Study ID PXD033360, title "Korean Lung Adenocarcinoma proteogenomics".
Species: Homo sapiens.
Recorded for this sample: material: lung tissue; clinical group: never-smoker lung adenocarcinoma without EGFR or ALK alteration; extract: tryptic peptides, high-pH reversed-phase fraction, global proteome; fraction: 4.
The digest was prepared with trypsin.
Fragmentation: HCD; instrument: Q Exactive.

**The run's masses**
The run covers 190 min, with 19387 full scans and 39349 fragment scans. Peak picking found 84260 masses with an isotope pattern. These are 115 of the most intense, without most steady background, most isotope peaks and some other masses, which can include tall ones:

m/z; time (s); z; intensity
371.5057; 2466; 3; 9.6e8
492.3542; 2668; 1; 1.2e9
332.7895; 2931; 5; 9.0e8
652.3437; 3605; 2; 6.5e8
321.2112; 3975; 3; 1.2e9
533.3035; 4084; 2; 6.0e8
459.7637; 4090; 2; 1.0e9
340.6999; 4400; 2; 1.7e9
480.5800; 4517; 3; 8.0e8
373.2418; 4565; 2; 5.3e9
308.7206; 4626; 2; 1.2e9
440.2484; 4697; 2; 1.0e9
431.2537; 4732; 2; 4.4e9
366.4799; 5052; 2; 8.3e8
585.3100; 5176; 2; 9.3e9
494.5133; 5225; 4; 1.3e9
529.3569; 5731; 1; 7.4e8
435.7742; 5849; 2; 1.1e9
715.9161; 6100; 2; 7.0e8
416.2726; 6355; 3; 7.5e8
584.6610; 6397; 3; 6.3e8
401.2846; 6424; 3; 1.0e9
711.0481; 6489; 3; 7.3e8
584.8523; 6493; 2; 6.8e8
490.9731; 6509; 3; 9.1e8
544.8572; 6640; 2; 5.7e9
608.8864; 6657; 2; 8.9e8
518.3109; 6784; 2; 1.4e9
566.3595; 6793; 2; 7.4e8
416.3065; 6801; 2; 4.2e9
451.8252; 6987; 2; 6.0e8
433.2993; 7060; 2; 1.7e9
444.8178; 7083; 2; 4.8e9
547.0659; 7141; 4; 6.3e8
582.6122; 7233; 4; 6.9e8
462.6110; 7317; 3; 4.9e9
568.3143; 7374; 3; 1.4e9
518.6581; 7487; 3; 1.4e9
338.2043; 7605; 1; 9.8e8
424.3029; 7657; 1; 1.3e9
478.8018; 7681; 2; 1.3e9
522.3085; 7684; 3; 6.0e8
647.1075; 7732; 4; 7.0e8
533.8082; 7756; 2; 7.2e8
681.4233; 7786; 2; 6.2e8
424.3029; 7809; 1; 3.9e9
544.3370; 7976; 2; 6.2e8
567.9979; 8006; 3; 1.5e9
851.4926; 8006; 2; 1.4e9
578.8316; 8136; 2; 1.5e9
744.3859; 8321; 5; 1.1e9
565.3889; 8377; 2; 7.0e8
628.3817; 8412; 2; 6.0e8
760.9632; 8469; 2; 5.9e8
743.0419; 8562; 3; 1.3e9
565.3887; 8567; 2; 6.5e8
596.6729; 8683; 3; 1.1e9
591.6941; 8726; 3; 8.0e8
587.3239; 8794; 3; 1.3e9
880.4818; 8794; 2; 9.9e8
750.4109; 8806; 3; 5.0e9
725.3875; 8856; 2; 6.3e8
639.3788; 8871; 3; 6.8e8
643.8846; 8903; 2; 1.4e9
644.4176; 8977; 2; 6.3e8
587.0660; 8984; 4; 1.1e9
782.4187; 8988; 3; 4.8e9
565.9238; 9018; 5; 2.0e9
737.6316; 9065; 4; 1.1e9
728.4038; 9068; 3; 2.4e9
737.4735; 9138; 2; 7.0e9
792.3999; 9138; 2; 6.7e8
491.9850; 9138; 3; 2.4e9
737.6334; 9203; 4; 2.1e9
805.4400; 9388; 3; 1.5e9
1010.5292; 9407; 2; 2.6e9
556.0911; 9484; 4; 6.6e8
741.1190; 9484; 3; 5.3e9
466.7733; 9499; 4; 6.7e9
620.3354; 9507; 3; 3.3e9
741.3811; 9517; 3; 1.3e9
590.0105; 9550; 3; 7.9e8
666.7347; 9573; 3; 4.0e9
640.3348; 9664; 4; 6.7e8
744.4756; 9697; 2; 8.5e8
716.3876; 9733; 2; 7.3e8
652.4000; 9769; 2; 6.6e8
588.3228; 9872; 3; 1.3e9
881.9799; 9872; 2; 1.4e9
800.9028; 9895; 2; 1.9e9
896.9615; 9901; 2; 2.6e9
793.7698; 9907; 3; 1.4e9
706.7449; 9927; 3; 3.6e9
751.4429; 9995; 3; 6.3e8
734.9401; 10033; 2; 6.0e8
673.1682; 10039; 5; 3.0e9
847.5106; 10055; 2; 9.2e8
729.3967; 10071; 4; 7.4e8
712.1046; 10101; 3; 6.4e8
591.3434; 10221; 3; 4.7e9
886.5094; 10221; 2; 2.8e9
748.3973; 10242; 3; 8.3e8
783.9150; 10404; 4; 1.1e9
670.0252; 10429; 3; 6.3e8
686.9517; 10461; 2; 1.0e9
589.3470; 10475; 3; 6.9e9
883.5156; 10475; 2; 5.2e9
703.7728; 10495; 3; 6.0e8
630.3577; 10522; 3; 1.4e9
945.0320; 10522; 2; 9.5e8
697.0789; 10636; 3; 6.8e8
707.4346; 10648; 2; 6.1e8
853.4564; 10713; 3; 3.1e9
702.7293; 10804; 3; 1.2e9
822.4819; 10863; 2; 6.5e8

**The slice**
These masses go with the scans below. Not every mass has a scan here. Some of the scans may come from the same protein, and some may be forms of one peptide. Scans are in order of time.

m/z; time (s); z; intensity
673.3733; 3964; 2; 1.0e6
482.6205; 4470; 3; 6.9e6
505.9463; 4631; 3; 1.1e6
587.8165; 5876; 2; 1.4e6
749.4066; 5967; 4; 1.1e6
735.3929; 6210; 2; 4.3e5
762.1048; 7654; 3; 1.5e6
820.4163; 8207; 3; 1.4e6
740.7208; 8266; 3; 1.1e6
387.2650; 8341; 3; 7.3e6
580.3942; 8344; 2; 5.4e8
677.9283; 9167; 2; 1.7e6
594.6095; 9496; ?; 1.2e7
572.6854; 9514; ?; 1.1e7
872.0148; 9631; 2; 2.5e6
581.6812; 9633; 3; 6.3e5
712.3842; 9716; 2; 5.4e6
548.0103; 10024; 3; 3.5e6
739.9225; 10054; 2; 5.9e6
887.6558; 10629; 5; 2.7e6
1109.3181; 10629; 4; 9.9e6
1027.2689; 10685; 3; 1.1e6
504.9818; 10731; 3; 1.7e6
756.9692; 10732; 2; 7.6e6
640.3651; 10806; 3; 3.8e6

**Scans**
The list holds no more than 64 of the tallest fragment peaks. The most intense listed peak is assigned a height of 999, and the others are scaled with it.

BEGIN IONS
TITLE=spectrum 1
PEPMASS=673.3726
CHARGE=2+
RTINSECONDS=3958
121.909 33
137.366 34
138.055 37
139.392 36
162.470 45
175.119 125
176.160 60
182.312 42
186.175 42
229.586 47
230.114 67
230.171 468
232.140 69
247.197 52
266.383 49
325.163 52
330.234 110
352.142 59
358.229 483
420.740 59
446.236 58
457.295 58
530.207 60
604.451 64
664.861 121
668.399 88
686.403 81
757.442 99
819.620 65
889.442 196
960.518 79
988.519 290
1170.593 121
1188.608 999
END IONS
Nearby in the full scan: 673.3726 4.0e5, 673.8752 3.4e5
Peak labels: y1+ 175.119 | cleaved tag 230.171 | y2+ 232.140 | a1+ 330.234 | b1+ 358.229 | b2+ 457.295 | parent-NH3++ 664.861 | b4-H2O+ 668.399 | b4+ 686.403 | b5+ 757.442 | y8+ 889.442 | y9+ 988.519
ID: [TMT6plex]-QVTQATQQGR (0.99)

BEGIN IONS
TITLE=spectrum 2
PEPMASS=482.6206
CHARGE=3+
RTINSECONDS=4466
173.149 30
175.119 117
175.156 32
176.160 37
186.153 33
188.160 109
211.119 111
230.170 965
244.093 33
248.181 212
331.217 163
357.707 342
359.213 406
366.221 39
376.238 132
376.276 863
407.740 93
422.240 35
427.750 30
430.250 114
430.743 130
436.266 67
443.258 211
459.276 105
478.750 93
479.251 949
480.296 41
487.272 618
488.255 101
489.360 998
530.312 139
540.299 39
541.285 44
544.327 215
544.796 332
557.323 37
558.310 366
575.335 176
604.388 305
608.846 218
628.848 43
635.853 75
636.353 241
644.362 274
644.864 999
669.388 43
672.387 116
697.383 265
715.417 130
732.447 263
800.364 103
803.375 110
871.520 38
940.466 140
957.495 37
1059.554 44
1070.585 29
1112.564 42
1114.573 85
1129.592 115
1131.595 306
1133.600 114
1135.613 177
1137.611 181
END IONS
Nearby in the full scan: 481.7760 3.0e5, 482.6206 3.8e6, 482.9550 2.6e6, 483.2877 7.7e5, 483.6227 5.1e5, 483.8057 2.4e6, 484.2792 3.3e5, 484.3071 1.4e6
Peak labels: cleaved tag 230.170 | QD internal 244.093 | a1+ 331.217 | b4++ 357.707 | b1+ 359.213 | y1+ 376.276 | y5-NH3++ 436.266 | a2+ 459.276 | b6++ 479.251 | y6++ 480.296 | b2+ 487.272 | y2+ 489.360 | a3+ 530.312 | b3-H2O+ 540.299 | b3-NH3+ 541.285 | y7++ 544.327 | b3+ 558.310 | y3+ 604.388 | b4-NH3+ 697.383 | y4-NH3+ 715.417 | y4+ 732.447 | y5-NH3+ 871.520 | b6-NH3+ 940.466 | b6+ 957.495 | b7+ 1070.585
ID: [TMT6plex]-EQARQDLK[TMT6plex] (0.99)

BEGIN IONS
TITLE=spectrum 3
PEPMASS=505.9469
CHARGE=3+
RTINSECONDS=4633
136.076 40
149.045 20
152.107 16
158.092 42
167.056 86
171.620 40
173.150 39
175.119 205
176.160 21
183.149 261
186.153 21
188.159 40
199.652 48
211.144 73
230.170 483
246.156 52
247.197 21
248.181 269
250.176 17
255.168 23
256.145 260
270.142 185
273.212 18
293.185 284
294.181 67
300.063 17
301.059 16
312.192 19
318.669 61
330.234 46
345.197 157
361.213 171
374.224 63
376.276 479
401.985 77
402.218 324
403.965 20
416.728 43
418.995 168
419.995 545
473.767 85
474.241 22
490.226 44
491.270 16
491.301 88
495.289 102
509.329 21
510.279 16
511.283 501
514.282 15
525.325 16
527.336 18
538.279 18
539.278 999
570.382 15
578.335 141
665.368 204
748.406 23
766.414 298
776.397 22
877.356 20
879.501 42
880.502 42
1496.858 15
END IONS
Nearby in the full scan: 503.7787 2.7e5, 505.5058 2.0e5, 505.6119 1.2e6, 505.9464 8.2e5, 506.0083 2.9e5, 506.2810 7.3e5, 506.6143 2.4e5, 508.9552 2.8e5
Peak labels: PL-CO internal 183.149 | PL internal 211.144 | cleaved tag 230.170 | y2++ 246.156 | b3++ 270.142 | PLT-H2O internal 294.181 | PLT internal 312.192 | b4++ 318.669 | b1+ 345.197 | a2+ 374.224 | y1+ 376.276 | b2+ 402.218 | b6-H2O++ 416.728 | y2+ 491.301 | a3+ 511.283 | b3+ 539.278 | y3+ 578.335 | y4+ 665.368 | y5-H2O+ 748.406 | y5+ 766.414 | y6+ 879.501 | y6+ 13C 880.502
ID: [TMT6plex]-DGHPLTSSDK[TMT6plex] at M+1 (0.99)

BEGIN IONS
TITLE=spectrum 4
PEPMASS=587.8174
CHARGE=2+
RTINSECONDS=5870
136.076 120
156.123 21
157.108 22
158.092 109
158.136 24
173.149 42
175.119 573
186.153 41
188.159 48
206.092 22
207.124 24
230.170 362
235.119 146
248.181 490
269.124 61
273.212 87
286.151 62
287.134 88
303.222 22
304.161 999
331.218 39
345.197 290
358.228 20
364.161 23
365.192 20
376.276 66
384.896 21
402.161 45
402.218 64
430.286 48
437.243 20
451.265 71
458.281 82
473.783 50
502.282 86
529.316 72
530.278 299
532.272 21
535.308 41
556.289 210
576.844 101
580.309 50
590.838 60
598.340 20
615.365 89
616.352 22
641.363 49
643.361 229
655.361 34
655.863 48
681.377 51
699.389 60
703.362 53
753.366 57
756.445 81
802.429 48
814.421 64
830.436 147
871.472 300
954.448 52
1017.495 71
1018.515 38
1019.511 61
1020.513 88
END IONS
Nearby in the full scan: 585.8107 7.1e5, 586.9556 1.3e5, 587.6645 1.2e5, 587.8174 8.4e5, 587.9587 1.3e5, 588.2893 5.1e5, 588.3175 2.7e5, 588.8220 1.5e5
Peak labels: y1-H2O+ 157.108 | y1-NH3+ 158.092 | y1+ 175.119 | cleaved tag 230.170 | y2-H2O+ 286.151 | y2-NH3+ 287.134 | y2+ 304.161 | b1+ 345.197 | y3-NH3+ 402.161 | b2+ 402.218 | a3+ 502.282 | b3+ 530.278 | y4+ 532.272 | a4+ 615.365 | b4+ 643.361 | b5+ 756.445 | y7+ 830.436 | b6+ 871.472
ID: [TMT6plex]-DGQLIDER (0.99)

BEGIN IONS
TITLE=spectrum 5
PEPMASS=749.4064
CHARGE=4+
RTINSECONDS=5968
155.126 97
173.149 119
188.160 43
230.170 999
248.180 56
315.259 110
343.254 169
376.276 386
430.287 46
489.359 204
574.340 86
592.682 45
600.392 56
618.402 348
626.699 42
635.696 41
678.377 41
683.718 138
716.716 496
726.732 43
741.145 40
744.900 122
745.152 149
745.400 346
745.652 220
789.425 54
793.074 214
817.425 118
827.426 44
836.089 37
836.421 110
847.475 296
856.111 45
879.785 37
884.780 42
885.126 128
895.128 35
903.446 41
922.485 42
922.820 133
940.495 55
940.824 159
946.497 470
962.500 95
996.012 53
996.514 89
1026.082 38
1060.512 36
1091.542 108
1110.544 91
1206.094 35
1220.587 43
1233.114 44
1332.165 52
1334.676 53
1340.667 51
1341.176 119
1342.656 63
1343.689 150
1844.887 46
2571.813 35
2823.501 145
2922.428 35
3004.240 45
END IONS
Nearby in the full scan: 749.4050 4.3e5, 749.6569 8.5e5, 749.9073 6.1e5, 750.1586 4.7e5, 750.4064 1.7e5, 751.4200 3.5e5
Peak labels: cleaved tag 230.170 | a1+ 315.259 | b1+ 343.254 | y1+ 376.276 | b2+ 430.287 | y2+ 489.359 | b4+ 574.340 | y3-H2O+ 600.392 | y3+ 618.402 | b12+++ 678.377 | y11+++ 683.718 | b13+++ 716.716 | y12+++ 726.732 | parent-H2O++++ 744.900 | parent-NH3++++ 745.152 | parent-NH3++++ 13C 745.400 | parent-NH3++++ 13C2 745.652 | y9++ 789.425 | b15+++ 793.074 | b6+ 817.425 | b16+++ 836.089 | y5+ 847.475 | y6+ 962.500 | b8+ 1060.512 | y7+ 1091.542 | y8+ 1220.587
ID: [TMT6plex]-LSSGNEENK[TMT6plex]K[TMT6plex]EEDNDEIK[TMT6plex] (0.99)

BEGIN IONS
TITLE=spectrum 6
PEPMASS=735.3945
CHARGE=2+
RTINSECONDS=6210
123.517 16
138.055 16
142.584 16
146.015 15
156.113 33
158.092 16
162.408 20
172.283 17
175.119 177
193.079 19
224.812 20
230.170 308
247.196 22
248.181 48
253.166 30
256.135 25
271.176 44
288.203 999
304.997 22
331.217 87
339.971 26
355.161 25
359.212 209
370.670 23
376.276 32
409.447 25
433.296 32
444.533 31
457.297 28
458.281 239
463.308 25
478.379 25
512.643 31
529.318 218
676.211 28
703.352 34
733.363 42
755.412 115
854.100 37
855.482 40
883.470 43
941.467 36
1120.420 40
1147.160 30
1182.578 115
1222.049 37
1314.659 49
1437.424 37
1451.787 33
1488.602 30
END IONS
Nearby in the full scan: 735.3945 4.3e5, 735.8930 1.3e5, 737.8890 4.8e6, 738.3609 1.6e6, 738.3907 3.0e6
Peak labels: y1-NH3+ 158.092 | y1+ 175.119 | cleaved tag 230.170 | y2-NH3+ 271.176 | y2+ 288.203 | a1+ 331.217 | PEQ internal 355.161 | b1+ 359.212 | b2+ 458.281 | b3+ 529.318 | b5+ 755.412 | a6+ 855.482 | b6+ 883.470 | y8+ 941.467 | b9+ 1182.578
ID: [TMT6plex]-EVAPEQPSDLR (0.99)

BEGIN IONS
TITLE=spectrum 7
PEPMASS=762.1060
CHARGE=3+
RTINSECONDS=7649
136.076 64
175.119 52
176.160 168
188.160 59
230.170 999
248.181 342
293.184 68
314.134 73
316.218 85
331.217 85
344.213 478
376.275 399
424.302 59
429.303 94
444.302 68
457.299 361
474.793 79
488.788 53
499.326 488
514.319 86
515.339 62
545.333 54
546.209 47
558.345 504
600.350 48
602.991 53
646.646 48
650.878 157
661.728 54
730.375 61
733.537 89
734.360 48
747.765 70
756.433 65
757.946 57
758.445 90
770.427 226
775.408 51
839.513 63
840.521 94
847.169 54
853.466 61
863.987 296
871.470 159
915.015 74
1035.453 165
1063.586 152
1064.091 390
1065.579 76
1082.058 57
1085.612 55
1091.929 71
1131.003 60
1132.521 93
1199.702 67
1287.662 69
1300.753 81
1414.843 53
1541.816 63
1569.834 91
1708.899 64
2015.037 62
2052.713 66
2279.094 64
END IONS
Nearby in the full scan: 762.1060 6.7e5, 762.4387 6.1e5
Peak labels: imm(Y) 136.076 | cleaved tag 230.170 | TPD internal 314.134 | a1+ 316.218 | b1+ 344.213 | y1+ 376.275 | a2+ 429.303 | b2+ 457.299 | y4++ 499.326 | b3+ 558.345 | y6++ 600.350 | y7++ 650.878 | y2+ 733.537 | parent-NH3+++ 756.433 | y9++ 757.946 | y9++ 13C 758.445 | b5+ 770.427 | b6-H2O+ 853.466 | y11++ 863.987 | b6+ 871.470 | b8+ 1085.612 | y6+ 1199.702 | b10+ 1287.662 | y7+ 1300.753
ID: [TMT6plex]-NLTPDTLTSDTYK[TMT6plex]K[TMT6plex] (0.99)

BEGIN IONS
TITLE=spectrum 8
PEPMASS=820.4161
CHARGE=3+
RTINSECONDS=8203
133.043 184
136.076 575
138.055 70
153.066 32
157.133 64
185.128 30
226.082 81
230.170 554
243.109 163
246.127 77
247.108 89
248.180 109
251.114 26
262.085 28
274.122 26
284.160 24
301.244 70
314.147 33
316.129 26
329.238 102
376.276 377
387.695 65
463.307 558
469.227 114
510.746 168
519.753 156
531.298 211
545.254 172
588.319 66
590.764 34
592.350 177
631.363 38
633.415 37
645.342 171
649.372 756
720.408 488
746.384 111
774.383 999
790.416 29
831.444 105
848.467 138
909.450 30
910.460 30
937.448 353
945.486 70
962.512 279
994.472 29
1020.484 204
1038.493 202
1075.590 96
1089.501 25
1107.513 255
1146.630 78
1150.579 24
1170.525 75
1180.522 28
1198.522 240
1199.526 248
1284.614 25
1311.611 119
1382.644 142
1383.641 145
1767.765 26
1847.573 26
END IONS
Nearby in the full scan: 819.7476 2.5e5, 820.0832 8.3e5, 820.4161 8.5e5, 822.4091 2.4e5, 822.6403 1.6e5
Peak labels: imm(C(cam)) 133.043 | imm(Y) 136.076 | IA-CO internal 157.133 | IA internal 185.128 | cleaved tag 230.170 | NQ internal 243.109 | C[Carbamidomethyl]I-CO internal 246.127 | TC[Carbamidomethyl] internal 262.085 | C[Carbamidomethyl]I internal 274.122 | a1+ 301.244 | NQA internal 314.147 | b1+ 329.238 | y1+ 376.276 | y2+ 463.307 | b3+ 531.298 | b4+ 588.319 | y3+ 592.350 | y4-H2O+ 631.363 | b5+ 645.342 | y4+ 649.372 | y5+ 720.408 | a6+ 746.384 | b6+ 774.383 | y6-NH3+ 831.444 | y6+ 848.467 | a7+ 909.450 | a7+ 13C 910.460 | b7+ 937.448 | y7-NH3+ 945.486 | y7+ 962.512 | b8-H2O+ 1020.484 | b8+ 1038.493 | y8+ 1075.590 | y9+ 1146.630 | a9+ 1170.525 | b9-H2O+ 1180.522 | b9+ 1198.522 | b9+ 13C 1199.526 | b10+ 1311.611 | b11+ 1382.644 | b11+ 13C 1383.641
ID: [TMT6plex]-VSDGGEYTC[Carbamidomethyl]IAINQAGESK[TMT6plex] at M+2 (0.99)

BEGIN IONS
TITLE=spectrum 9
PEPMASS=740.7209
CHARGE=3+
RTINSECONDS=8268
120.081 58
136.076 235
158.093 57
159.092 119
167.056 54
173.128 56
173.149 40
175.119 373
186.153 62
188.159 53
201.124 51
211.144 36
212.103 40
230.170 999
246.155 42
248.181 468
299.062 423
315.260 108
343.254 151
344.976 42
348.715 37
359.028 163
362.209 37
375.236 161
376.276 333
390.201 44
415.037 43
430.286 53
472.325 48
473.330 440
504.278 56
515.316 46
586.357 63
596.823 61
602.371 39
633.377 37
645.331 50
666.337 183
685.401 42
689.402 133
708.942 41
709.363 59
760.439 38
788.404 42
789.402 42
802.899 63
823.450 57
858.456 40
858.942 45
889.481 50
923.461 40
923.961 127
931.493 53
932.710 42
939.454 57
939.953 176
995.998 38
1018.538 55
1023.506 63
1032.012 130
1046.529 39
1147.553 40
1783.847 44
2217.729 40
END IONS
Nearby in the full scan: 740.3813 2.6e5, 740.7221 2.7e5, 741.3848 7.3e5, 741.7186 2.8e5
Peak labels: y1-NH3+ 158.093 | imm(W) 159.092 | y1+ 175.119 | cleaved tag 230.170 | a1+ 315.260 | b1+ 343.254 | y3+ 375.236 | b2+ 430.286 | a3+ 473.330 | y4+ 504.278 | b4+ 602.371 | b10++ 645.331 | y10++ 666.337 | b5+ 689.402 | b11++ 709.363 | b6+ 760.439 | b13++ 858.942 | b7+ 889.481 | b14++ 923.461 | y7+ 931.493 | y16++ 939.454 | b8+ 1018.538 | y8+ 1046.529
ID: [TMT6plex]-ISATSAEERDQWIESIR (0.99)

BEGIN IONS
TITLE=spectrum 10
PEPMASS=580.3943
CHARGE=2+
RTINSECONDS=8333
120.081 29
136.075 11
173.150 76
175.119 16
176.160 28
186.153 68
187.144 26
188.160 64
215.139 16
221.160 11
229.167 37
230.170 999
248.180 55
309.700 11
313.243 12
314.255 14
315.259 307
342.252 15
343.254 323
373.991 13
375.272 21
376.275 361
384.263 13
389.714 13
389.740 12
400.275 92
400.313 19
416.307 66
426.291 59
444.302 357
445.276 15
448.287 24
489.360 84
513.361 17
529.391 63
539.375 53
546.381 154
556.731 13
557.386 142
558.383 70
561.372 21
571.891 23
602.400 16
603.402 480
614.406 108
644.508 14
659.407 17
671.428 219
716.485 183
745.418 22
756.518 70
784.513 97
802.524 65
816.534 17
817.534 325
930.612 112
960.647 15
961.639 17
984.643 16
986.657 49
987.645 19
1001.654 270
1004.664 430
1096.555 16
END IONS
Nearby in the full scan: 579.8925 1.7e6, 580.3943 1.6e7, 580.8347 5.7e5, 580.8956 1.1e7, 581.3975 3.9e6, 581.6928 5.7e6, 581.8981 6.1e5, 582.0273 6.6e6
Peak labels: TI-CO internal 187.144 | TI internal 215.139 | cleaved tag 230.170 | a1+ 315.259 | b1+ 343.254 | y1+ 376.275 | a2+ 416.307 | b2-H2O+ 426.291 | b2+ 444.302 | y2+ 489.360 | a3+ 529.391 | b3-H2O+ 539.375 | y3+ 546.381 | b3+ 557.386 | y4+ 603.402 | b4+ 614.406 | b5+ 671.428 | y5+ 716.485 | a6+ 756.518 | b6+ 784.513 | y6+ 817.534
ID: [TMT6plex]-LTIGGIK[TMT6plex] (0.99)

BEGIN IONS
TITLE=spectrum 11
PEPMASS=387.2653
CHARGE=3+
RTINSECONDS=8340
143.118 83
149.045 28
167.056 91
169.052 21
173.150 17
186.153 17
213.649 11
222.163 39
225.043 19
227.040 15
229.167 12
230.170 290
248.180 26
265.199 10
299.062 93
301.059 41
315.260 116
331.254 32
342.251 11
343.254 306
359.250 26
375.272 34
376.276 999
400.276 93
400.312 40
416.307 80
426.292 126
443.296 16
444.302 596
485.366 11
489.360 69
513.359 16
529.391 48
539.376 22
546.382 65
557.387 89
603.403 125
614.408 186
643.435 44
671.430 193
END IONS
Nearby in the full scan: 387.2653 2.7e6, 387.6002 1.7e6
Same neutral mass as scan 10, at another charge and at about the same time. Shared peaks include scan 10's b2+, b3+, b4+, b5+, y1+, y2+, y3+ and y4+.
Peak labels: cleaved tag 230.170 | a1+ 315.260 | b1+ 343.254 | y1-NH3+ 359.250 | y1+ 376.276 | a2+ 416.307 | b2-H2O+ 426.292 | b2+ 444.302 | y2+ 489.360 | a3+ 529.391 | b3-H2O+ 539.376 | y3+ 546.382 | b3+ 557.387 | y4+ 603.403 | b4+ 614.408 | a5+ 643.435 | b5+ 671.430
ID: [TMT6plex]-LTIGGIK[TMT6plex] (0.99)

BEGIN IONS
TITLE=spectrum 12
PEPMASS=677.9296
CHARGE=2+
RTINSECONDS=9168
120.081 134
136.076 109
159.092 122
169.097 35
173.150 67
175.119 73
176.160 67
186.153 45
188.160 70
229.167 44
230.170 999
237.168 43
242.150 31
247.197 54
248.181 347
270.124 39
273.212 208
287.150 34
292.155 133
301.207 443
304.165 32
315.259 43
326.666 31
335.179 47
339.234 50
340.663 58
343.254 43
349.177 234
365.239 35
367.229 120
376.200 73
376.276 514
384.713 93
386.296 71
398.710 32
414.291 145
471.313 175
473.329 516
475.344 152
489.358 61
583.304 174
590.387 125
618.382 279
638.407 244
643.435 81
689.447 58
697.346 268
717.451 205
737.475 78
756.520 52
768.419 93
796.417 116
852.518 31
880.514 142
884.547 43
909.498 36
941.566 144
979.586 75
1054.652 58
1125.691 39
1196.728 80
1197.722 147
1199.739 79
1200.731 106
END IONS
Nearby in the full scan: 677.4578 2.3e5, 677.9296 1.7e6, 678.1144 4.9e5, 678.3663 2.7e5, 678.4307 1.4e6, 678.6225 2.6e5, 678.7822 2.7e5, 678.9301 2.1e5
Peak labels: imm(F) 120.081 | imm(Y) 136.076 | cleaved tag 230.170 | a1+ 273.212 | b1+ 301.207 | GFV internal 304.165 | y1+ 376.276 | a2+ 386.296 | b2+ 414.291 | b3+ 471.313 | y2+ 475.344 | a4+ 590.387 | b4+ 618.382 | y3+ 638.407 | b5+ 717.451 | y4+ 737.475 | a6+ 852.518 | b6+ 880.514 | y5+ 884.547 | y6+ 941.566 | b7+ 979.586 | y7+ 1054.652
ID: [TMT6plex]-AIGFVYVK[TMT6plex] (0.99)

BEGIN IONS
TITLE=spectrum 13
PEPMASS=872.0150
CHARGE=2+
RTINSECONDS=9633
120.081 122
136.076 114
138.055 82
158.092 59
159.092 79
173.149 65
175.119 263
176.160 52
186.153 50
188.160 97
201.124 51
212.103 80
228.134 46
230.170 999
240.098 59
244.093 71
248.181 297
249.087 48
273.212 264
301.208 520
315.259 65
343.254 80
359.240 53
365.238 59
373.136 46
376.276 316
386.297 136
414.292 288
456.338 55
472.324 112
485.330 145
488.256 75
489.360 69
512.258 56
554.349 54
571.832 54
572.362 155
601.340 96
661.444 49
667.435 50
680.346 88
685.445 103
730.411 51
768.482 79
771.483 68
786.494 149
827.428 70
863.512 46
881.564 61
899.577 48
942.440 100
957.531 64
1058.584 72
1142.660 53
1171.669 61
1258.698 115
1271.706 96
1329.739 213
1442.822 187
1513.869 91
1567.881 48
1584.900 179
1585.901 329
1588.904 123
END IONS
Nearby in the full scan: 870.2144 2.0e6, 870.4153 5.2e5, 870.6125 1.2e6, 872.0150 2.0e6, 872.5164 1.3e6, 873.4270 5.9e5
Peak labels: y1-NH3+ 158.092 | y1+ 175.119 | SL internal 201.124 | LN internal 228.134 | cleaved tag 230.170 | NE internal 244.093 | a1+ 273.212 | b1+ 301.208 | y3+ 359.240 | NEE internal 373.136 | a2+ 386.297 | b2+ 414.292 | y4+ 472.324 | b3+ 485.330 | b4-H2O+ 554.349 | b4+ 572.362 | b5-H2O+ 667.435 | b5+ 685.445 | y6+ 730.411 | b6-H2O+ 768.482 | b6+ 786.494 | y7-NH3+ 827.428 | b7-H2O+ 881.564 | b7+ 899.577 | y8+ 957.531 | y9+ 1058.584 | b9+ 1142.660 | y10+ 1171.669 | y11+ 1258.698 | b10+ 1271.706 | y12+ 1329.739 | y13+ 1442.822
ID: [TMT6plex]-AIASLTLNEEILAR (0.99)

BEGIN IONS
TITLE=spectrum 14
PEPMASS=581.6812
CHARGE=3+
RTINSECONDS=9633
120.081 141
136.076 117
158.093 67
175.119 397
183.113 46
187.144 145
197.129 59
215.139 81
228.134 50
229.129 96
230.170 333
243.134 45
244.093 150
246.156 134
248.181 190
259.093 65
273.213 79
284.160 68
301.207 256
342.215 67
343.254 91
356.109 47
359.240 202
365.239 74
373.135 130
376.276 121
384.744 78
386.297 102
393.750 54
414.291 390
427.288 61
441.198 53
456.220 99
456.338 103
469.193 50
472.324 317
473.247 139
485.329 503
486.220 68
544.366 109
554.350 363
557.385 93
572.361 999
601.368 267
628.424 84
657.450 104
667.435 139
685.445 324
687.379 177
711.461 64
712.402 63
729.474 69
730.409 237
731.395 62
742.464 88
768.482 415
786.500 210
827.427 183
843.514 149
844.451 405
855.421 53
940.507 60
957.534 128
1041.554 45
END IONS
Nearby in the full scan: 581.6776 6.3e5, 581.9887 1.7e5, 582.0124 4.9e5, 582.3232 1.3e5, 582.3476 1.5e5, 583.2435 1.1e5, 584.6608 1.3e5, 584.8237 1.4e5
Same neutral mass as scan 13, in a different charge state and at about the same time. The peaks in common include scan 13's b3+, b4+, b5+, y1+, y3+, y4+, y6+ and y8+.
Peak labels: y1-NH3+ 158.093 | y1+ 175.119 | LT-CO internal 187.144 | LT-H2O internal 197.129 | LT internal 215.139 | LN internal 228.134 | y2-NH3+ 229.129 | cleaved tag 230.170 | EI internal 243.134 | NE internal 244.093 | y2+ 246.156 | EE internal 259.093 | a1+ 273.213 | b1+ 301.207 | y3-NH3+ 342.215 | y3+ 359.240 | NEE internal 373.135 | a2+ 386.297 | b2+ 414.291 | y4+ 472.324 | b3+ 485.329 | LNEE internal 486.220 | a4+ 544.366 | b4-H2O+ 554.350 | b4+ 572.361 | y5+ 601.368 | a5+ 657.450 | b5-H2O+ 667.435 | b5+ 685.445 | y6-H2O+ 712.402 | y6+ 730.409 | b6-H2O+ 768.482 | y7-NH3+ 827.427 | y7+ 844.451 | y8-NH3+ 940.507 | y8+ 957.534 | y9-NH3+ 1041.554
ID: [TMT6plex]-AIASLTLNEEILAR (0.99)

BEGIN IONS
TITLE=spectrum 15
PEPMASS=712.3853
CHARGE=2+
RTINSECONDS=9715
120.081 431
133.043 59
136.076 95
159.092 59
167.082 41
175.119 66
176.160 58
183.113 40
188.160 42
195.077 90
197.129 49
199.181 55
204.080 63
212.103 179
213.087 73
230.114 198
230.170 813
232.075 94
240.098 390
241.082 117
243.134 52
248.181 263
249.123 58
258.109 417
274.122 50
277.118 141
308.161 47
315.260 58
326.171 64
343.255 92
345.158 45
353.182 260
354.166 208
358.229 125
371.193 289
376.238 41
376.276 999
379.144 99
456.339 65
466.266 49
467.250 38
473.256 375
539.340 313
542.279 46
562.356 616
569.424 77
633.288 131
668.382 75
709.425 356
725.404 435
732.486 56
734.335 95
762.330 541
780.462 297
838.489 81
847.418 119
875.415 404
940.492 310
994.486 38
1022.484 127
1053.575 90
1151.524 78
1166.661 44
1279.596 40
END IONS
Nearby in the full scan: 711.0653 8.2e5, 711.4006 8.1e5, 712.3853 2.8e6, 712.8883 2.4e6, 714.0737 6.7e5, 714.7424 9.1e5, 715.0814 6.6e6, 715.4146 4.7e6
Peak labels: imm(F) 120.081 | imm(C(cam)) 133.043 | imm(W) 159.092 | C[Carbamidomethyl]A-CO internal 204.080 | a2+ 230.114 | cleaved tag 230.170 | C[Carbamidomethyl]A internal 232.075 | b2-H2O+ 240.098 | b2-NH3+ 241.082 | EL internal 243.134 | b2+ 258.109 | LC[Carbamidomethyl] internal 274.122 | LC[Carbamidomethyl]A internal 345.158 | b3-H2O+ 353.182 | b3-NH3+ 354.166 | b3+ 371.193 | y1+ 376.276 | C[Carbamidomethyl]AF internal 379.144 | b4-H2O+ 466.266 | b4-NH3+ 467.250 | y2+ 562.356 | y3+ 709.425 | y4+ 780.462 | y5+ 940.492 | y6+ 1053.575 | y7+ 1166.661
ID: QELLC[Carbamidomethyl]AFWK[TMT6plex] (0.99)

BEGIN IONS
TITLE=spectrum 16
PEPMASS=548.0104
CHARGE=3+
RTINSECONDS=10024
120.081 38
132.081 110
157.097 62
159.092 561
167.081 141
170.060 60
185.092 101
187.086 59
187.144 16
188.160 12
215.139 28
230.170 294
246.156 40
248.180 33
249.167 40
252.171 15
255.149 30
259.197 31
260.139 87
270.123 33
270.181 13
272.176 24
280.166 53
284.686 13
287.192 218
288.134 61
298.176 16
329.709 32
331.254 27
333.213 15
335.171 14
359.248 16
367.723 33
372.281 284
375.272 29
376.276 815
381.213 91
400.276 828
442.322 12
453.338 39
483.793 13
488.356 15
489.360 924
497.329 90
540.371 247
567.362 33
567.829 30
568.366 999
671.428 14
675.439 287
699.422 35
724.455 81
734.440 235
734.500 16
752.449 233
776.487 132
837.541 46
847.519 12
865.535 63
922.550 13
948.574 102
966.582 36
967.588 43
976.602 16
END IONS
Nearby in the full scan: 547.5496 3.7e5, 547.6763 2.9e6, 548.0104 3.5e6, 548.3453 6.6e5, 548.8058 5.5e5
Peak labels: PS-CO internal 157.097 | imm(W) 159.092 | PS-H2O internal 167.081 | PS internal 185.092 | LT-CO internal 187.144 | LT internal 215.139 | cleaved tag 230.170 | a1+ 259.197 | TW-CO internal 260.139 | TW-H2O internal 270.123 | PSL-H2O internal 280.166 | b1+ 287.192 | TW internal 288.134 | PSL internal 298.176 | y3-NH3++ 329.709 | y1-NH3+ 359.248 | a2+ 372.281 | y1+ 376.276 | b2+ 400.276 | y2+ 489.360 | b3+ 497.329 | a4+ 540.371 | b4+ 568.366 | y3+ 675.439 | a6+ 724.455 | b6-H2O+ 734.440 | b6+ 752.449 | y4+ 776.487 | a7+ 837.541 | b7-H2O+ 847.519 | b7+ 865.535 | b8-H2O+ 948.574 | b8+ 966.582 | b8+ 13C 967.588 | y6+ 976.602
ID: [TMT6plex]-GIPAPSLTWLK[TMT6plex] at M+1 (0.99)

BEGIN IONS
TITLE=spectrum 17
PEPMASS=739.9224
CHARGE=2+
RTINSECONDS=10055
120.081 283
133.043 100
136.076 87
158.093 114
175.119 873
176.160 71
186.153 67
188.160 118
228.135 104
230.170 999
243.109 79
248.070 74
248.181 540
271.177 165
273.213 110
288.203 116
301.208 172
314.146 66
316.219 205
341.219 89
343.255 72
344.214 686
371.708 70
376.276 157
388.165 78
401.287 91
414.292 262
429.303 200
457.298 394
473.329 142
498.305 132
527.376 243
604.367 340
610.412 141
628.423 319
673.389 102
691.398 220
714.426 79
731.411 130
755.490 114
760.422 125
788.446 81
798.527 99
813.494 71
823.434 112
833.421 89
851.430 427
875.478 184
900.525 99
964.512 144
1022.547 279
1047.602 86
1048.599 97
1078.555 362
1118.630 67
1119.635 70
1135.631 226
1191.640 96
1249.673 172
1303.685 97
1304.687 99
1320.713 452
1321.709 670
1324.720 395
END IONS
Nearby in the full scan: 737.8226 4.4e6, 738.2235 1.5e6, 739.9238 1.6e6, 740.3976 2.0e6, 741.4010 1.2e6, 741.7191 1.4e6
Peak labels: imm(F) 120.081 | imm(C(cam)) 133.043 | y1-NH3+ 158.093 | y1+ 175.119 | IN internal 228.135 | cleaved tag 230.170 | SC[Carbamidomethyl] internal 248.070 | y2-NH3+ 271.177 | y2+ 288.203 | a1+ 316.219 | INL internal 341.219 | b1+ 344.214 | C[Carbamidomethyl]IN internal 388.165 | y3+ 401.287 | a2+ 429.303 | b2+ 457.298 | y4-NH3+ 498.305 | b3+ 604.367 | b4-H2O+ 673.389 | b4+ 691.398 | parent-NH3++ 731.411 | y6+ 788.446 | a5+ 823.434 | b5-H2O+ 833.421 | b5+ 851.430 | y7+ 875.478 | b6+ 964.512 | y8+ 1022.547 | b7+ 1078.555 | y9+ 1135.631 | b8+ 1191.640
ID: [TMT6plex]-NLFSC[Carbamidomethyl]INLLR (0.99)
Likely also present: [TMT6plex]-ALITLGNNAAFSVNQAIIR [z=3] - b2+ 414.292 | b3+ 527.376 | b4+ 628.423 | y6+ 714.426 | b6+ 798.527 | y7+ 813.494 | y8+ 900.525 | y9+ 1047.602 | y10+ 1118.630

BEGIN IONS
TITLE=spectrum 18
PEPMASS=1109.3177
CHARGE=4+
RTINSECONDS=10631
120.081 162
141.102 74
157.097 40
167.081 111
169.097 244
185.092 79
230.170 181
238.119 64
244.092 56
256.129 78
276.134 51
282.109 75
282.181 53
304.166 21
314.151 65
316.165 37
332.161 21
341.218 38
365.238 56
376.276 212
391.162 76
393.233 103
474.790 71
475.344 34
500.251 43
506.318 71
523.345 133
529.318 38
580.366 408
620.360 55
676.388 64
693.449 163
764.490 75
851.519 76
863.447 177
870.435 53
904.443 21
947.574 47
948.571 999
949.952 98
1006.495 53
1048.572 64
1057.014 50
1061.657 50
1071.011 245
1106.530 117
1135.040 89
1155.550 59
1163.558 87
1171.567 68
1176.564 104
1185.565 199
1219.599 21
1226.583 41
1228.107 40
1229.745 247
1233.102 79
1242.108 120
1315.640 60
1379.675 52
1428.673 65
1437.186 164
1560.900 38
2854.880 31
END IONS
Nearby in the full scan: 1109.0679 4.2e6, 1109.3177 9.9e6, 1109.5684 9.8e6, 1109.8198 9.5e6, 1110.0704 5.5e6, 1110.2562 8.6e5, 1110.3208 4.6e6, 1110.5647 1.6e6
Peak labels: imm(F) 120.081 | PA-CO internal 141.102 | PS-CO internal 157.097 | PS-H2O internal 167.081 | PA internal 169.097 | PS internal 185.092 | cleaved tag 230.170 | PSA-H2O internal 238.119 | QD internal 244.092 | PSA internal 256.129 | FQ internal 276.134 | PAI internal 282.181 | PSF-H2O internal 314.151 | FPA internal 316.165 | PSF internal 332.161 | a1+ 365.238 | y1+ 376.276 | FQD internal 391.162 | b1+ 393.233 | y7++ 474.790 | PSFPA internal 500.251 | b2+ 506.318 | y2+ 523.345 | y3+ 580.366 | b3+ 620.360 | y4+ 693.449 | y5+ 764.490 | y6+ 851.519 | b5+ 863.447 | y7+ 948.571 | b13++ 949.952 | b14++ 1006.495 | y8+ 1061.657 | b15++ 1071.011 | b16++ 1106.530 | b17++ 1135.040 | b7+ 1155.550 | b18-H2O++ 1176.564 | b18++ 1185.565 | b8+ 1226.583 | y10+ 1229.745 | b19-H2O++ 1233.102 | b19++ 1242.108 | b20++ 1315.640 | b21++ 1379.675 | b22-NH3++ 1428.673 | b22++ 1437.186 | y13+ 1560.900
ID: [TMT6plex]-YLNQDYEALRNEC[Carbamidomethyl]LEAGTLFQDPSFPAIPSALGFK[TMT6plex] at M+1 (0.99)

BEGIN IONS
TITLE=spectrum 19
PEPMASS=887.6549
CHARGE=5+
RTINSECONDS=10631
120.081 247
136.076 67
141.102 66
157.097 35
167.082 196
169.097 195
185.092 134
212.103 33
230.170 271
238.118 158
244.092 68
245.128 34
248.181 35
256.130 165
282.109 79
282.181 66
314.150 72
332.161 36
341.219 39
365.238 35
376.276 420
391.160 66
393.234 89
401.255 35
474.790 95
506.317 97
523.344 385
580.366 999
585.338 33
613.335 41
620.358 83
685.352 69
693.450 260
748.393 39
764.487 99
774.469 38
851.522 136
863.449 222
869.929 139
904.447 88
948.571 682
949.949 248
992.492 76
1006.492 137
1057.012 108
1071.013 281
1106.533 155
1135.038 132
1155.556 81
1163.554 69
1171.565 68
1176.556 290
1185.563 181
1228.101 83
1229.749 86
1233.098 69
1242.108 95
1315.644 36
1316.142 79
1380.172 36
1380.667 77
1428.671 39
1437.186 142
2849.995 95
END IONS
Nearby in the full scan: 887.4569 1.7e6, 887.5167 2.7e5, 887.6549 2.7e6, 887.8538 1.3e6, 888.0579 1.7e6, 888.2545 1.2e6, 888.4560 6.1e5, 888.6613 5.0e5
Peak labels: imm(F) 120.081 | imm(Y) 136.076 | PA-CO internal 141.102 | PS-CO internal 157.097 | PS-H2O internal 167.082 | PA internal 169.097 | PS internal 185.092 | cleaved tag 230.170 | PSA-H2O internal 238.118 | QD internal 244.092 | FP internal 245.128 | PSA internal 256.130 | PAI internal 282.181 | PSF-H2O internal 314.150 | PSF internal 332.161 | a1+ 365.238 | y1+ 376.276 | FQD internal 391.160 | b1+ 393.234 | y7++ 474.790 | b2+ 506.317 | y2+ 523.344 | y3+ 580.366 | PSFPAI internal 613.335 | b3+ 620.358 | y4+ 693.450 | b10++ 748.393 | y5+ 764.487 | y6+ 851.522 | b5+ 863.449 | b12++ 869.929 | y7+ 948.571 | b13++ 949.949 | b14++ 1006.492 | b15++ 1071.013 | b16++ 1106.533 | b17++ 1135.038 | b7+ 1155.556 | b18-H2O++ 1176.556 | b18++ 1185.563 | y10+ 1229.749 | b19-H2O++ 1233.098 | b19++ 1242.108 | b20++ 1315.644 | b20++ 13C 1316.142 | b22-NH3++ 1428.671 | b22++ 1437.186
ID: [TMT6plex]-YLNQDYEALRNEC[Carbamidomethyl]LEAGTLFQDPSFPAIPSALGFK[TMT6plex] at M+1 (0.98)

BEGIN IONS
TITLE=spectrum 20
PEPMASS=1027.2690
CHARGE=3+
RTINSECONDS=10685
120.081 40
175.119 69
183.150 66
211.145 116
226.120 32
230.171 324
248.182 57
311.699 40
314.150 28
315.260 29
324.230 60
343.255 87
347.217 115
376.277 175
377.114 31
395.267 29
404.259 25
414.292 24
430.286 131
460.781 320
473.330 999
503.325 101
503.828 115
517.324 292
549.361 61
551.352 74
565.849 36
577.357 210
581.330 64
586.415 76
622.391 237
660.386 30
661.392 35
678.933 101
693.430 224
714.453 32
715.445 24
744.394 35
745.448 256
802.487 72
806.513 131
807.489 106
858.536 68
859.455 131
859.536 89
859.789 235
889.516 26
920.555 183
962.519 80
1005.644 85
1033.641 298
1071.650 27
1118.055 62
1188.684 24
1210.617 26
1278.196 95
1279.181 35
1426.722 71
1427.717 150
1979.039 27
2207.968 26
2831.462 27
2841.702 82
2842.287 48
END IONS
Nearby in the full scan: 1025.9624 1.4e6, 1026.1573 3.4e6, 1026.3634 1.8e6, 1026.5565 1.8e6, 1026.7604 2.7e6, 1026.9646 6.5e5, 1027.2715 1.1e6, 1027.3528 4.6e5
Peak labels: IP-CO internal 183.150 | IP internal 211.145 | cleaved tag 230.171 | b4++ 311.699 | IPL internal 324.230 | b5++ 347.217 | y1+ 376.277 | C[Carbamidomethyl]SE internal 377.114 | PLLA internal 395.267 | b2+ 414.292 | b8++ 460.781 | y2+ 473.330 | YIIL internal 503.325 | b9++ 517.324 | b3+ 551.352 | b10++ 565.849 | PLLAGE internal 581.330 | y3+ 586.415 | b4+ 622.391 | b12++ 678.933 | b5+ 693.430 | b13++ 714.453 | y5+ 802.487 | b6+ 806.513 | b15++ 807.489 | b8+ 920.555 | y6+ 962.519 | a9+ 1005.644 | b9+ 1033.641 | y8+ 1188.684
ID: [TMT6plex]-ALHAAIGGIPLLAGEYIILC[Carbamidomethyl]SEIPK[TMT6plex] at M+2 (0.98)

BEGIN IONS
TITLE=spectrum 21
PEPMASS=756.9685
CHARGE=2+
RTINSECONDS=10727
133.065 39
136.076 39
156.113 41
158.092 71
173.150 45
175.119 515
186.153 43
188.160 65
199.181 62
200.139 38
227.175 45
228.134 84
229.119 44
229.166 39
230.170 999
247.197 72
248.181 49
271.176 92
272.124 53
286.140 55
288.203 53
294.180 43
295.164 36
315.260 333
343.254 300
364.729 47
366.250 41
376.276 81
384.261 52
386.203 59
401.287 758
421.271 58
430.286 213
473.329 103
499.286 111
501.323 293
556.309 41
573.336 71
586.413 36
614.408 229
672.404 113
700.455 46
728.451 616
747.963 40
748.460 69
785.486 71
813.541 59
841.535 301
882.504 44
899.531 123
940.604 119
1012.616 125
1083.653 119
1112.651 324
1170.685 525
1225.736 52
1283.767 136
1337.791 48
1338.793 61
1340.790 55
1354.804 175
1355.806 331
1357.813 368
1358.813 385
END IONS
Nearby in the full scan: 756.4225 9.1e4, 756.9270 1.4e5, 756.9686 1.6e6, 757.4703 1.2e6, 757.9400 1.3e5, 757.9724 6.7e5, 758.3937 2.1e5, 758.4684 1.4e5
Peak labels: y1-NH3+ 158.092 | y1+ 175.119 | LL-CO internal 199.181 | LN-CO internal 200.139 | LL internal 227.175 | LN internal 228.134 | DL internal 229.119 | cleaved tag 230.170 | y2-NH3+ 271.176 | VGD internal 272.124 | GDL internal 286.140 | y2+ 288.203 | a1+ 315.260 | b1+ 343.254 | y3-NH3+ 384.261 | SALN internal 386.203 | y3+ 401.287 | b2+ 430.286 | a3+ 473.329 | y4-NH3+ 499.286 | b3+ 501.323 | y5-NH3+ 556.309 | y5+ 573.336 | a4+ 586.413 | b4+ 614.408 | y6+ 672.404 | a5+ 700.455 | b5+ 728.451 | parent-H2O++ 747.963 | parent-NH3++ 748.460 | y7+ 785.486 | a6+ 813.541 | b6+ 841.535 | y8-NH3+ 882.504 | y8+ 899.531 | b7+ 940.604 | y9+ 1012.616 | y10+ 1083.653 | b9+ 1112.651 | y11+ 1170.685 | b10+ 1225.736
ID: [TMT6plex]-ISALNIVGDLLR (0.99)

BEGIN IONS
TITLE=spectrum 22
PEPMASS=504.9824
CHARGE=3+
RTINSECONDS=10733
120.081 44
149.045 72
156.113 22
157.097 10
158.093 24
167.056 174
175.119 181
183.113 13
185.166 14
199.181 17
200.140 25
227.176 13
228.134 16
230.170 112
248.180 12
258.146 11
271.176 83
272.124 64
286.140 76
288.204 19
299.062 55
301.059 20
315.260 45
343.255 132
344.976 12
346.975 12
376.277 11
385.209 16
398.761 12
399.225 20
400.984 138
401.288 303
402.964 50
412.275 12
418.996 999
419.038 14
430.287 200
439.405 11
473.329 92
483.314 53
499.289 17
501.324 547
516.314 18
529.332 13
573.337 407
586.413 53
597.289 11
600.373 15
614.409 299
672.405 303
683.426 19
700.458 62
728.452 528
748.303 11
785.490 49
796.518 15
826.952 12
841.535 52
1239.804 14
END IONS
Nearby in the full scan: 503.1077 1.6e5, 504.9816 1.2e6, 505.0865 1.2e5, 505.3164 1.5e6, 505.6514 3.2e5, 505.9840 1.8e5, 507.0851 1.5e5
Same neutral mass as scan 21, at another charge and at about the same time. The peaks in common include scan 21's b5+, b6+, y1+, y2+, y3+, y5+, y6+ and y7+.
Peak labels: VG internal 157.097 | y1-NH3+ 158.093 | y1+ 175.119 | LL-CO internal 199.181 | LN-CO internal 200.140 | LL internal 227.176 | LN internal 228.134 | cleaved tag 230.170 | y2-NH3+ 271.176 | VGD internal 272.124 | GDL internal 286.140 | y2+ 288.204 | a1+ 315.260 | b1+ 343.255 | IVGD internal 385.209 | GDLL internal 399.225 | y3+ 401.288 | b2-H2O+ 412.275 | b2+ 430.287 | a3+ 473.329 | b3-H2O+ 483.314 | y4-NH3+ 499.289 | b3+ 501.324 | y4+ 516.314 | y5+ 573.337 | a4+ 586.413 | b4+ 614.409 | y6+ 672.405 | a5+ 700.458 | b5+ 728.452 | y7+ 785.490 | b6+ 841.535
ID: [TMT6plex]-ISALNIVGDLLR (0.99)

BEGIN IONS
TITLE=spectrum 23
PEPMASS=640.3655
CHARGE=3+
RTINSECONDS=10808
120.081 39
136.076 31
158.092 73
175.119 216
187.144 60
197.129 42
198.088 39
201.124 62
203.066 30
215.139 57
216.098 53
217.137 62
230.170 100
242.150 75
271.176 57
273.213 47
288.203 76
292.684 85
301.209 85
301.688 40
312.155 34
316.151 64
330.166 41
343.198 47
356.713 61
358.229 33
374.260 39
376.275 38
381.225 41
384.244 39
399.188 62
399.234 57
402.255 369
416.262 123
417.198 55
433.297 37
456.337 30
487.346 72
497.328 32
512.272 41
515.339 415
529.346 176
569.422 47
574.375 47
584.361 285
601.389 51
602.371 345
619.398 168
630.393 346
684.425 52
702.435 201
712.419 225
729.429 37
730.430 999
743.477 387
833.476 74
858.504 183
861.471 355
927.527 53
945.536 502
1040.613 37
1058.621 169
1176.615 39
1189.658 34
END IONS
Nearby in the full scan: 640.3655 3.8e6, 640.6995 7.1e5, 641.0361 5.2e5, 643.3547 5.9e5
Peak labels: y1-NH3+ 158.092 | y1+ 175.119 | TL-CO internal 187.144 | TL-H2O internal 197.129 | SQ-H2O internal 198.088 | LS internal 201.124 | SD internal 203.066 | TL internal 215.139 | SQ internal 216.098 | cleaved tag 230.170 | LQ internal 242.150 | y2-NH3+ 271.176 | a1+ 273.213 | y2+ 288.203 | b1+ 301.209 | DLT-H2O internal 312.155 | LSD internal 316.151 | DLT internal 330.166 | TLQ internal 343.198 | a2+ 374.260 | b2-H2O+ 384.244 | y3-NH3+ 399.234 | b2+ 402.255 | y3+ 416.262 | SDLT internal 417.198 | a3+ 487.346 | b3-H2O+ 497.328 | b3+ 515.339 | y4+ 529.346 | a4+ 574.375 | b4-H2O+ 584.361 | b4+ 602.371 | y5+ 630.393 | a5+ 702.435 | b5-H2O+ 712.419 | b5+ 730.430 | y6+ 743.477 | a6+ 833.476 | y7+ 858.504 | b6+ 861.471 | y8-H2O+ 927.527 | y8+ 945.536 | y9-H2O+ 1040.613 | y9+ 1058.621 | b9+ 1176.615 | y10+ 1189.658
ID: [TMT6plex]-ATLSQMLSDLTLQLR (0.99)

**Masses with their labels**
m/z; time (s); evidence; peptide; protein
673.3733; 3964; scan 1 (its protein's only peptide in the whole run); [TMT6plex]-QVTQATQQGR; EPS8L1 (or a close relative) (rests on one peptide)
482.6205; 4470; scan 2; [TMT6plex]-EQARQDLK[TMT6plex]; KIF5B
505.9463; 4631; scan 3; [TMT6plex]-DGHPLTSSDK[TMT6plex] at M+1; HMCN1
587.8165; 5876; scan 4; [TMT6plex]-DGQLIDER; HMCN1
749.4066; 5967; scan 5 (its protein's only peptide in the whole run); [TMT6plex]-LSSGNEENK[TMT6plex]K[TMT6plex]EEDNDEIK[TMT6plex]; CHORDC1 (rests on one peptide)
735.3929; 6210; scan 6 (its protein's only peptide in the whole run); [TMT6plex]-EVAPEQPSDLR; MMP23B (rests on one peptide)
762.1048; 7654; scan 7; [TMT6plex]-NLTPDTLTSDTYK[TMT6plex]K[TMT6plex]; CAPN2
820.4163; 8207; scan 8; [TMT6plex]-VSDGGEYTC[Carbamidomethyl]IAINQAGESK[TMT6plex] at M+2; HMCN1
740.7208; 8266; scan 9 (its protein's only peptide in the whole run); [TMT6plex]-ISATSAEERDQWIESIR; CYTH4 (rests on one peptide)
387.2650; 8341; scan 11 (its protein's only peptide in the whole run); [TMT6plex]-LTIGGIK[TMT6plex]; NAPSA (rests on one peptide)
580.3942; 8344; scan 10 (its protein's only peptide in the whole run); [TMT6plex]-LTIGGIK[TMT6plex]; NAPSA (rests on one peptide)
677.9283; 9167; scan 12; [TMT6plex]-AIGFVYVK[TMT6plex]; HMCN1
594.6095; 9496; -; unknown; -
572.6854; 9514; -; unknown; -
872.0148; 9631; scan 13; [TMT6plex]-AIASLTLNEEILAR; CAPN2
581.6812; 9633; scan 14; [TMT6plex]-AIASLTLNEEILAR; CAPN2
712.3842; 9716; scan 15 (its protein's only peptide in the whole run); QELLC[Carbamidomethyl]AFWK[TMT6plex]; ADGRE5 (rests on one peptide)
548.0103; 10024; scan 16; [TMT6plex]-GIPAPSLTWLK[TMT6plex] at M+1; HMCN1
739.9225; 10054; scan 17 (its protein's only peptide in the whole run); [TMT6plex]-NLFSC[Carbamidomethyl]INLLR; STRIP2 (or a close relative) (rests on one peptide)
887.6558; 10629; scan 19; [TMT6plex]-YLNQDYEALRNEC[Carbamidomethyl]LEAGTLFQDPSFPAIPSALGFK[TMT6plex] at M+1; CAPN2
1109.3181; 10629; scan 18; [TMT6plex]-YLNQDYEALRNEC[Carbamidomethyl]LEAGTLFQDPSFPAIPSALGFK[TMT6plex] at M+1; CAPN2
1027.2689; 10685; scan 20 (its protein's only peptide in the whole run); [TMT6plex]-ALHAAIGGIPLLAGEYIILC[Carbamidomethyl]SEIPK[TMT6plex] at M+2; NAPSA (rests on one peptide)
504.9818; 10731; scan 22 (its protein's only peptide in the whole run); [TMT6plex]-ISALNIVGDLLR; NDE1 (or a close relative) (rests on one peptide)
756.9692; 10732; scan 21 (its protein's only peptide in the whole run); [TMT6plex]-ISALNIVGDLLR; NDE1 (or a close relative) (rests on one peptide)
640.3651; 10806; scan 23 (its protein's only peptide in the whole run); [TMT6plex]-ATLSQMLSDLTLQLR; ARFGEF3 (rests on one peptide)

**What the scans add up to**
- Scans 3, 4, 8, 12 and 16: 5 peptides of Hemicentin-1 (HMCN1, Q96RW7). These scans cover residues 1771-1778, 2037-2047, 2814-2823, 3027-3045 and 4339-4346 of its 5635 residues.
- Scans 7, 13, 14, 18 and 19: 3 peptides of Calpain-2 catalytic subunit (CAPN2, P17655). These scans cover residues 27-61, 110-123 and 342-355 of its 700 residues.
- Scans 10, 11 and 20: 2 peptides of Napsin-A (NAPSA, O96009). These scans cover residues 155-161 and 298-322 of its 420 residues.